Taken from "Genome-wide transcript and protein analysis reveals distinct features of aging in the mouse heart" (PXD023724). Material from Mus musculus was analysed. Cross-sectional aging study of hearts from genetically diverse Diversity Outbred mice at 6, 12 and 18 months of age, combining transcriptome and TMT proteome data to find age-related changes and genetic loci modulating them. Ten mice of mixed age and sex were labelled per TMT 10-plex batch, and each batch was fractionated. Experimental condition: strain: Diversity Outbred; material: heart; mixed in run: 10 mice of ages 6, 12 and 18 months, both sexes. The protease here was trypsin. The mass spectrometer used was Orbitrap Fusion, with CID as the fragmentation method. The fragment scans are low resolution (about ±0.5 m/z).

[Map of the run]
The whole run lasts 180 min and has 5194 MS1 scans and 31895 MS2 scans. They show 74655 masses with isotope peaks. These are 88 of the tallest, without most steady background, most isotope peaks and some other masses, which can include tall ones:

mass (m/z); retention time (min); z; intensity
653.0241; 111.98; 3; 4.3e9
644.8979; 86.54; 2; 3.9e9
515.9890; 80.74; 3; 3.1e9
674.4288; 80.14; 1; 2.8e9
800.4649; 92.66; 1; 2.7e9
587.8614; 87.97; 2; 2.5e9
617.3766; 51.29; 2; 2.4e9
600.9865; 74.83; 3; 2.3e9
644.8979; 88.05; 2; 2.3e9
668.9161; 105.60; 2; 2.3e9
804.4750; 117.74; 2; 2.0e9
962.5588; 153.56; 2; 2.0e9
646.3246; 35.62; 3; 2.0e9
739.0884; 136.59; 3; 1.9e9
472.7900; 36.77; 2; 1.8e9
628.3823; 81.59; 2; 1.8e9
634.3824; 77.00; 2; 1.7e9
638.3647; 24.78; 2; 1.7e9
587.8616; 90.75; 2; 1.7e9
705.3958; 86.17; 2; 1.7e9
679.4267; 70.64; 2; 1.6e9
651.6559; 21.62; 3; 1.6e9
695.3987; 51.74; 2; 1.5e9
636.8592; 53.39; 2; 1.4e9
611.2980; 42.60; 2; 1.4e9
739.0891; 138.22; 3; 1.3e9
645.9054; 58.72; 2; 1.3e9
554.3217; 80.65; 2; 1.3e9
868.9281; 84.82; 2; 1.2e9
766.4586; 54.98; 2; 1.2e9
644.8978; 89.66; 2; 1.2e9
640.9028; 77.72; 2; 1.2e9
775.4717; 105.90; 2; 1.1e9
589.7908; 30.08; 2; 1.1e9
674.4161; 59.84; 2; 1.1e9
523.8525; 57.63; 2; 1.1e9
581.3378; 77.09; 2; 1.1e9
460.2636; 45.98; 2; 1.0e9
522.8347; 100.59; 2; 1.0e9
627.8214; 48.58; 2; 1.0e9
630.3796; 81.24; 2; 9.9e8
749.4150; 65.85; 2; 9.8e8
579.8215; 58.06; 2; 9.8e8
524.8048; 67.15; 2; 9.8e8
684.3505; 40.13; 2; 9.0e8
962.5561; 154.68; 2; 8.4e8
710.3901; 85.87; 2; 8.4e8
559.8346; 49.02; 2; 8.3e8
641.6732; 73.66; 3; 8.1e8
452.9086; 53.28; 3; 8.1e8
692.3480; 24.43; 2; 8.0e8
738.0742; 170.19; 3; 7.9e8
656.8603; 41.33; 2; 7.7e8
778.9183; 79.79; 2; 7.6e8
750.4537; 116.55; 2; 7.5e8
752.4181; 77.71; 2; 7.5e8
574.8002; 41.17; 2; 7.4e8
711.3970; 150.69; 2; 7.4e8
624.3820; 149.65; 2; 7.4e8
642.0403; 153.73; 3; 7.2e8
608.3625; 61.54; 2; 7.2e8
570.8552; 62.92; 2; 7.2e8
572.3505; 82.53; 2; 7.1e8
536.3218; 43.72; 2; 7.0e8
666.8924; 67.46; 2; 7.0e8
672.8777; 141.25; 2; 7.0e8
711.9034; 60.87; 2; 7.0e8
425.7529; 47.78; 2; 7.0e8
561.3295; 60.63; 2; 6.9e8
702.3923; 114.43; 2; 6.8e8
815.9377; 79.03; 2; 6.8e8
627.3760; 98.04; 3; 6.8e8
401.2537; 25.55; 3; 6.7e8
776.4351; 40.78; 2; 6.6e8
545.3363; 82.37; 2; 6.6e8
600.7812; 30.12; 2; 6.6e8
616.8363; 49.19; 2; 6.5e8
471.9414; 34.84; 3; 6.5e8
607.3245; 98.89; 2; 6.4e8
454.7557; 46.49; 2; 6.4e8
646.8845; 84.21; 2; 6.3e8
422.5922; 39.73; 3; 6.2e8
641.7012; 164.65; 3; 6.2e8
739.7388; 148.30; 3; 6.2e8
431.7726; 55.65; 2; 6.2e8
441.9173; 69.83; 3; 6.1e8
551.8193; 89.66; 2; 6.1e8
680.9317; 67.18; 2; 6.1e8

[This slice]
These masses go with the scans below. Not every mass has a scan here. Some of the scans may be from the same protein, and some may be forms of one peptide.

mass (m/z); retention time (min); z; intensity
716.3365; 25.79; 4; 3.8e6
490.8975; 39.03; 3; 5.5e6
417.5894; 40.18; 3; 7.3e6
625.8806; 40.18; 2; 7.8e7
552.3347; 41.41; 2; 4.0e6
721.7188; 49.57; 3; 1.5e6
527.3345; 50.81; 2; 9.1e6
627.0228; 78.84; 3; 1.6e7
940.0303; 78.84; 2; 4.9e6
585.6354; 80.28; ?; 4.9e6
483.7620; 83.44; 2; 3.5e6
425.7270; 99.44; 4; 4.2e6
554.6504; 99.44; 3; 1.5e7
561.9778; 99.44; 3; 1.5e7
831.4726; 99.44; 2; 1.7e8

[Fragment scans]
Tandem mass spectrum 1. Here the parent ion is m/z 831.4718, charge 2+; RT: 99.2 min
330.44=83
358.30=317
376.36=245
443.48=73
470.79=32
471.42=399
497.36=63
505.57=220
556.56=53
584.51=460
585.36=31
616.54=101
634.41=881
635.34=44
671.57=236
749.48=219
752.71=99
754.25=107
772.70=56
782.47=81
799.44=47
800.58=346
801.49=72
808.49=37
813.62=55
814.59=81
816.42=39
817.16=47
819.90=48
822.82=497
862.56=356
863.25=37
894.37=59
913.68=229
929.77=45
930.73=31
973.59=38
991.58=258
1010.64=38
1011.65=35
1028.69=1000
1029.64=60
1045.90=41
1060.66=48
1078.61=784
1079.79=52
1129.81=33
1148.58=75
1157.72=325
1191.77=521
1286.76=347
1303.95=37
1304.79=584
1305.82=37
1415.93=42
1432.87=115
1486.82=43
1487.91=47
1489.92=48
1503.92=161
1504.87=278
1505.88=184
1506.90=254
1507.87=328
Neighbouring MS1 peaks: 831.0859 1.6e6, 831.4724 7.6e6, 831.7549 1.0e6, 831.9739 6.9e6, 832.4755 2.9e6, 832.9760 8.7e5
Candidates:
1) (tmt)-QLLSELDEEK(tmt) | 99%
Identified fragments: a(1) = 330.44; b(1) = 358.30; y(1) = 376.36; a(2) = 443.48; b(2) = 471.42; y(2) = 505.57; a(3) = 556.56; b(3) = 584.51; b(3) M+1 = 585.36; y(3)-H2O = 616.54; y(3) = 634.41; y(3) M+1 = 635.34; b(4) = 671.57; y(4) = 749.48; b(5)-H2O = 782.47; b(5) = 800.58; b(5) M+1 = 801.49; p-H2O(2+) = 822.82; y(5) = 862.56; b(6) = 913.68; y(6)-H2O = 973.59; y(6) = 991.58; b(7)-H2O = 1010.64; b(7) = 1028.69; b(7) M+1 = 1029.64; y(7)-H2O = 1060.66; y(7) = 1078.61; y(7) M+1 = 1079.79; a(8) = 1129.81; b(8) = 1157.72; y(8) = 1191.77; b(9) = 1286.76; y(9) = 1304.79; y(9) M+1 = 1305.82

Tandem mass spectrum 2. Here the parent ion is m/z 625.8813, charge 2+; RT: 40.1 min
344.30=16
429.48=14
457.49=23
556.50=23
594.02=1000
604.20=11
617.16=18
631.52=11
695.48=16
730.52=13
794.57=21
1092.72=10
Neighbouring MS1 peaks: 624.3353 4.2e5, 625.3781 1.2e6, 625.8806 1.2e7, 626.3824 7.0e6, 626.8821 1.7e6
Candidates:
1) (tmt)-NIVTAM(ox)K(tmt) | 98%
Identified fragments: b(1) = 344.30; a(2) = 429.48; b(2) = 457.49; b(3) = 556.50; y(5) = 794.57

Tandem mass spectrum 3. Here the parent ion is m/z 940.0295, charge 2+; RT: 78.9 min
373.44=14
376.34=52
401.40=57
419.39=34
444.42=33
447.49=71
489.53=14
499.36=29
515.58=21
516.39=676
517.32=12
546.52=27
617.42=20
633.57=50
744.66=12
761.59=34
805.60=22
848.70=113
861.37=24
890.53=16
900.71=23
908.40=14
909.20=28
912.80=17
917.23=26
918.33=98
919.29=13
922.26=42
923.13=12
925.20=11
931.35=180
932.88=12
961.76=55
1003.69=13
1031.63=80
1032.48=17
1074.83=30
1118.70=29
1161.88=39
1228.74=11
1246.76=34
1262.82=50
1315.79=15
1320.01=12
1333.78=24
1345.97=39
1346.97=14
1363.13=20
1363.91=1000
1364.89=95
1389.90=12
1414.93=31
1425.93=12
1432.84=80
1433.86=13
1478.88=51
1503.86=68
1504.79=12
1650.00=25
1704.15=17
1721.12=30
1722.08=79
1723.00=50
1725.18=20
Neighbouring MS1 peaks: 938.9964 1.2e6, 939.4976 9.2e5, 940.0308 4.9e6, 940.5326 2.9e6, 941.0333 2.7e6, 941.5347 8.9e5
Candidates:
1) (tmt)-GNN(deam)TTSLLSQSVAK(tmt) | 95%
Identified fragments: y(1) = 376.34; b(2) = 401.40; y(2) = 447.49; b(3)-NH3 = 499.36; b(3) = 516.39; b(3) M+1 = 517.32; y(3) = 546.52; b(4) = 617.42; y(4) = 633.57; y(5) = 761.59; b(6) = 805.60; y(6) = 848.70; b(7)-H2O = 900.71; p-H2O(2+) = 931.35; y(7) = 961.76; b(8) = 1031.63; b(8) M+1 = 1032.48; y(8) = 1074.83; b(9) = 1118.70; y(9) = 1161.88; b(10)-H2O = 1228.74; b(10) = 1246.76; y(10) = 1262.82; b(11)-H2O = 1315.79; b(11) = 1333.78; y(11)-H2O = 1345.97; y(11) = 1363.91; y(11) M+1 = 1364.89; b(12)-H2O = 1414.93; b(12) = 1432.84; b(12) M+1 = 1433.86; y(12) = 1478.88; b(13) = 1503.86; b(13) M+1 = 1504.79

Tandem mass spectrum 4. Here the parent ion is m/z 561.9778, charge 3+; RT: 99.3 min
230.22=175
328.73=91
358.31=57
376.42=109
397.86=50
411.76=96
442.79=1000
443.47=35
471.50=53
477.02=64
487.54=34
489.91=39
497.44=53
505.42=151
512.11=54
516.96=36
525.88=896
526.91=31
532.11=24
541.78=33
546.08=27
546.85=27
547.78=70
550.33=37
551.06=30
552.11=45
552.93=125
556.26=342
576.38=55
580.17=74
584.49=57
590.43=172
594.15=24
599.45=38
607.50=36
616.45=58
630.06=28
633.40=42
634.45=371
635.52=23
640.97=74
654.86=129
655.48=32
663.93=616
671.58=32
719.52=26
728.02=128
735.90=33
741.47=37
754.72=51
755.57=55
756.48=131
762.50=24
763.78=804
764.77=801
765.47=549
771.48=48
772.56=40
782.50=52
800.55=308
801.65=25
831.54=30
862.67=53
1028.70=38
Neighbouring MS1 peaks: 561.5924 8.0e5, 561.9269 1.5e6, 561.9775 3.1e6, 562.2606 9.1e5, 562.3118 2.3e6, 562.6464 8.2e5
Against scan 1, this peptide measures about 21.98 Da heavier. The peaks in common include that scan's b(2), b(3), b(4), b(5), y(1), y(2) and y(3). Shifted by that mass: that scan's y(4) to 771.48.
Candidates:
1) (tmt)-QLLSELDEEK(tmt) and a sodium ion in place of a proton (+21.982 Da), position not fixed by the fragments | 90%
Identified fragments: y(1) = 376.42; y(5)(2+) = 442.79; b(2) = 471.50; y(2) = 505.42; b(7)(2+) = 525.88; p-H2O(3+) = 556.26; b(3) = 584.49; b(8)(2+) = 590.43; y(8)(2+) = 607.50; y(3)-H2O = 616.45; y(3) = 634.45; y(3) M+1 = 635.52; b(9)(2+) = 654.86; y(9)(2+) = 663.93; b(4) = 671.58; y(4) = 771.48; b(5)-H2O = 782.50; b(5) = 800.55; b(5) M+1 = 801.65

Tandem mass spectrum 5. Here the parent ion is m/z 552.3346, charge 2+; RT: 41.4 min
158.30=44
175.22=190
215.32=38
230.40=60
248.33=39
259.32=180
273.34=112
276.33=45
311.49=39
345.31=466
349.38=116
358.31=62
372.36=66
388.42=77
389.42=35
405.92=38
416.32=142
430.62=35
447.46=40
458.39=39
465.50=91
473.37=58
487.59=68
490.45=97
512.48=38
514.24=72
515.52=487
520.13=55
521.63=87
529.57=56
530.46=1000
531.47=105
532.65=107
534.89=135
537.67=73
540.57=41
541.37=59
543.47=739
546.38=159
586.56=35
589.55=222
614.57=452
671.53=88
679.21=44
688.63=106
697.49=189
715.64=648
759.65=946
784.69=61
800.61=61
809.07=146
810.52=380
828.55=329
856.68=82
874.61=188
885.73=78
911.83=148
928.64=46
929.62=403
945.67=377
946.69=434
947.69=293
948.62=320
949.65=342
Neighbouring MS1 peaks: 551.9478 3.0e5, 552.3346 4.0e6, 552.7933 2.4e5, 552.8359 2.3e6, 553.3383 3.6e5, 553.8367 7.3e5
Candidates:
1) (tmt)-DAVVTITR | 99%
Identified fragments: y(1)-NH3 = 158.30; y(1) = 175.22; y(2)-NH3 = 259.32; y(2) = 276.33; b(1) = 345.31; y(3)-NH3 = 372.36; a(2) = 388.42; b(2) = 416.32; y(4)-NH3 = 473.37; a(3) = 487.59; y(4) = 490.45; b(3) = 515.52; p-H2O(2+) = 543.47; a(4) = 586.56; y(5) = 589.55; b(4) = 614.57; y(6)-NH3 = 671.53; y(6) = 688.63; b(5)-H2O = 697.49; b(5) = 715.64; y(7) = 759.65; a(6) = 800.61; b(6) = 828.55; b(7) = 929.62

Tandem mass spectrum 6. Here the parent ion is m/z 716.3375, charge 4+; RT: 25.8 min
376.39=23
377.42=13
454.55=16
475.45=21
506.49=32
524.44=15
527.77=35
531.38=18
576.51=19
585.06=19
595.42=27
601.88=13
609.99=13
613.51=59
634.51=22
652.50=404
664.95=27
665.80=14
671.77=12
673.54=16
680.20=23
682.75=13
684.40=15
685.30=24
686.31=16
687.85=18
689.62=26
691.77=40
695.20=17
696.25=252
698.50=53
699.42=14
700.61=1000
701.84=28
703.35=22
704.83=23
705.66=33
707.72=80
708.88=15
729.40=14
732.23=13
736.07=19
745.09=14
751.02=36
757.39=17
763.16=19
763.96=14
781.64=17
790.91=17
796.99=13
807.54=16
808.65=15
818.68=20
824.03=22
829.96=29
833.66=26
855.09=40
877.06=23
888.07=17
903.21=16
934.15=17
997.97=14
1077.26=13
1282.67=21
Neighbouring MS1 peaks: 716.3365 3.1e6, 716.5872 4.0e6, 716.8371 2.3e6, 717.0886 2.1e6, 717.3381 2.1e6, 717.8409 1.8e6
Candidates:
1) (tmt)-APNTPASGANGDGSM(ox)SQTQSGSTVK(tmt) plus a calcium ion in place of two protons (+37.947 Da), site not determined | 35%
Identified fragments: y(1) = 376.39; y(2) = 475.45; b(4)-H2O = 595.42; b(4) = 613.51; y(5)-NH3 = 703.35; y(15)(2+) = 877.06

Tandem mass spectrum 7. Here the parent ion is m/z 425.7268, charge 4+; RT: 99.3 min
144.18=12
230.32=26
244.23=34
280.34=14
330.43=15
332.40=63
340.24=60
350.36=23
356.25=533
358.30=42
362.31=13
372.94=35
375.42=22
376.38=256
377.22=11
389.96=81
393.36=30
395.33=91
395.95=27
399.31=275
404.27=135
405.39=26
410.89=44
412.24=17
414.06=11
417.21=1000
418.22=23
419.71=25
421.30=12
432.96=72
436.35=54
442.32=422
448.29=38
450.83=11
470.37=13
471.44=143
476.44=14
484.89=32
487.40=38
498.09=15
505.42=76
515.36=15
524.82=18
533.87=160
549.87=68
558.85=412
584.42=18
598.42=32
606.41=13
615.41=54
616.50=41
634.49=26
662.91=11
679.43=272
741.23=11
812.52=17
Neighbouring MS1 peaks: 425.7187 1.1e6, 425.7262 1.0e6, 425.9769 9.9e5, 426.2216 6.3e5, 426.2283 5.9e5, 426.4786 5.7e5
Against scan 1, this peptide measures about 37.95 Da heavier. Recurring here: scan 1's b(1), b(2), y(1), y(2) and y(3).
Candidates:
1) (tmt)-QLLSELDEEK(tmt) plus a calcium ion in place of two protons (+37.947 Da), site not determined | 90%
Identified fragments: b(1) = 358.30; y(1) = 376.38; y(1) M+1 = 377.22; b(2) = 471.44; y(2)-H2O = 487.40; y(2) = 505.42; b(7)(2+) = 533.87; y(7)(2+) = 558.85; b(8)(2+) = 598.42; y(8)(2+) = 615.41; y(3) = 634.49

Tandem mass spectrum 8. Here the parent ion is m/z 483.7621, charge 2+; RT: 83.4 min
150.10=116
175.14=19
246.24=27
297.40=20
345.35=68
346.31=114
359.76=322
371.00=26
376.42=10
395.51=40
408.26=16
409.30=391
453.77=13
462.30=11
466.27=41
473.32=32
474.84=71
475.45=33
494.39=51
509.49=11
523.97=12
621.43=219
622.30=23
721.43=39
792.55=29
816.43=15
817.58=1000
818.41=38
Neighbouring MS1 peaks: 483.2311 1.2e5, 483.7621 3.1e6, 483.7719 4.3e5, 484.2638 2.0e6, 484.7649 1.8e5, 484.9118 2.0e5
Candidates: none found

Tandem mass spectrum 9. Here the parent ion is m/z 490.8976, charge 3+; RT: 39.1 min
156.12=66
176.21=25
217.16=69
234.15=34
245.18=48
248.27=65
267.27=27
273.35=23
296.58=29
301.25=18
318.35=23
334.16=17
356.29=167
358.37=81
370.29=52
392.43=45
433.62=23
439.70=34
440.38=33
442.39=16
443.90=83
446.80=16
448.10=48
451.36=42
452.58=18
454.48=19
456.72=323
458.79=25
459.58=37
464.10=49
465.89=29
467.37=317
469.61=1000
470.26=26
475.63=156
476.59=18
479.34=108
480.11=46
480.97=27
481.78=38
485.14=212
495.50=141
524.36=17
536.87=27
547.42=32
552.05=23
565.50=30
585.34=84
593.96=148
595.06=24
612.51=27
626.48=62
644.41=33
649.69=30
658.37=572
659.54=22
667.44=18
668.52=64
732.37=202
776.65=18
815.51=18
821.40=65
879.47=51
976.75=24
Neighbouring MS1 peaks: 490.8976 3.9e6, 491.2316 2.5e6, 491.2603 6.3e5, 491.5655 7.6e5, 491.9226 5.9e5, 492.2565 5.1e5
Candidates:
1) (tmt)-AGHPFM(ox)WNEH | 99%
Identified fragments: y(1) = 156.12; b(3)(2+) = 248.27; y(2)-H2O = 267.27; a(1) = 273.35; b(2) = 358.37; b(5)(2+) = 370.29; y(6)(2+) = 440.38; b(6)(2+) = 443.90; a(3) = 467.37; p-H2O(3+) = 485.14; b(3) = 495.50; b(7)(2+) = 536.87; y(4) = 585.34; b(8)(2+) = 593.96; b(9)(2+) = 658.37; y(5) = 732.37; y(6) = 879.47

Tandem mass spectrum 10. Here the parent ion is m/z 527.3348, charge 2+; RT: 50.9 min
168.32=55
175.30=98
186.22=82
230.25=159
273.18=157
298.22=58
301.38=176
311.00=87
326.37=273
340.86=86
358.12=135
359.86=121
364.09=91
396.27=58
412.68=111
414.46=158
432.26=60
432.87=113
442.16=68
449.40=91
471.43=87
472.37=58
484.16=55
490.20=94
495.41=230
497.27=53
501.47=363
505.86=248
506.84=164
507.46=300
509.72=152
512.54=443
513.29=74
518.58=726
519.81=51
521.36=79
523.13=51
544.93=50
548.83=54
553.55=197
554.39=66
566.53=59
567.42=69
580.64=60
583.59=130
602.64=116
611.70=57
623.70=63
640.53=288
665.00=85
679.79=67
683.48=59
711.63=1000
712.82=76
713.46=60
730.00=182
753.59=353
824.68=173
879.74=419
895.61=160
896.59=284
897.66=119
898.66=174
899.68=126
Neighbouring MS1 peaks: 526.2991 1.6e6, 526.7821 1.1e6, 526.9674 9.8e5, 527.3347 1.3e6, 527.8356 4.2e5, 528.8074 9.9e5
Candidates:
1) (tmt)-ALSPLPAR | 90%
Identified fragments: y(1) = 175.30; b(1) = 301.38; y(3)-NH3 = 326.37; b(2) = 414.46; b(3) = 501.47; p-H2O(2+) = 518.58; y(5) = 553.55; y(5) M+1 = 554.39; b(4)-H2O = 580.64; y(6) = 640.53; b(5) = 711.63; b(5) M+1 = 712.82; y(7) = 753.59; b(7) = 879.74

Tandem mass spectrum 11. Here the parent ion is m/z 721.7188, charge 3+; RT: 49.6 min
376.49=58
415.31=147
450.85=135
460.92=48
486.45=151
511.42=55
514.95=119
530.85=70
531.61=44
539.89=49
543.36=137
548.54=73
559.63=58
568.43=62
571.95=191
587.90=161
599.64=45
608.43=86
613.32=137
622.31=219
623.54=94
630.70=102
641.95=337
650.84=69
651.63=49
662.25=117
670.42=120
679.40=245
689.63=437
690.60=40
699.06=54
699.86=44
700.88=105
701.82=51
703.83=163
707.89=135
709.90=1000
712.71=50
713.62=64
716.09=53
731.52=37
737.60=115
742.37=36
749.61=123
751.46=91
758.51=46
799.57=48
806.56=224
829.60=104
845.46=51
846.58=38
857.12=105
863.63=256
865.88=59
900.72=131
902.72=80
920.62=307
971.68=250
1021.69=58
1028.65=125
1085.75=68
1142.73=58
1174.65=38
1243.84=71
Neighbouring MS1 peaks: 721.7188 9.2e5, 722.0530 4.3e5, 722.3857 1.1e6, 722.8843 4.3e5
Candidates:
1) (tmt)-TSIVQAAAGGGTGGGSNN(deam)GK(tmt) | 95%
Identified fragments: y(1) = 376.49; y(8)(2+) = 460.92; y(9)(2+) = 511.42; y(10)(2+) = 539.89; b(10)(2+) = 543.36; y(3) = 548.54; y(11)(2+) = 568.43; b(11)(2+) = 571.95; y(12)-H2O(2+) = 587.90; b(12)(2+) = 622.31; b(4) = 630.70; b(13)-H2O(2+) = 641.95; b(14)(2+) = 679.40; b(15)-H2O(2+) = 699.06; y(15)(2+) = 703.83; b(15)(2+) = 707.89; p-H2O(3+) = 716.09; y(5)-H2O = 731.52; y(5) = 749.61; b(16)(2+) = 751.46; b(17)-H2O(2+) = 799.57; y(6) = 806.56; b(6) = 829.60; b(18)-H2O(2+) = 857.12; y(7) = 863.63; b(7) = 900.72; y(8) = 920.62; b(8) = 971.68; y(9) = 1021.69; b(9) = 1028.65; b(10) = 1085.75; b(11) = 1142.73; y(12)-H2O = 1174.65; b(12) = 1243.84

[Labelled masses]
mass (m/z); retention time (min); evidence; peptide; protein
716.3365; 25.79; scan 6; (tmt)-APNTPASGANGDGSM(ox)SQTQSGSTVK(tmt) + a calcium ion in place of two protons (+37.947 Da) (site open) (only a guess); Protease 1 (P15636) of Achromobacter lyticus, a contaminant, if the peptide is right
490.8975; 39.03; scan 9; (tmt)-AGHPFM(ox)WNEH; Ckm
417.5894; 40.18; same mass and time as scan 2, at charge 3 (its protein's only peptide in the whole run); (tmt)-NIVTAM(ox)K(tmt); Blvrb (rests on one peptide)
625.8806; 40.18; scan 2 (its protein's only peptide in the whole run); (tmt)-NIVTAM(ox)K(tmt); Blvrb (rests on one peptide)
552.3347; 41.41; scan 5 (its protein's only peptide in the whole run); (tmt)-DAVVTITR; Abca9 (rests on one peptide)
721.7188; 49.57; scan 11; (tmt)-TSIVQAAAGGGTGGGSNN(deam)GK(tmt); Pdlim7
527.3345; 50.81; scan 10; (tmt)-ALSPLPAR; Phldb1
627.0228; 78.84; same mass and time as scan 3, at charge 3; (tmt)-GNN(deam)TTSLLSQSVAK(tmt); Uqcrc2
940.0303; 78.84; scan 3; (tmt)-GNN(deam)TTSLLSQSVAK(tmt); Uqcrc2
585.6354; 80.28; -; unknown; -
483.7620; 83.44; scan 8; unknown; -
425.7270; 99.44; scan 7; (tmt)-QLLSELDEEK(tmt) with a calcium ion in place of two protons (+37.947 Da) (unlocalised); Sh3kbp1
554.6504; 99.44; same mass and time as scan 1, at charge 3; (tmt)-QLLSELDEEK(tmt); Sh3kbp1
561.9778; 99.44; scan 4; (tmt)-QLLSELDEEK(tmt) with a sodium ion in place of a proton (+21.982 Da) (unlocalised); Sh3kbp1
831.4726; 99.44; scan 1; (tmt)-QLLSELDEEK(tmt); Sh3kbp1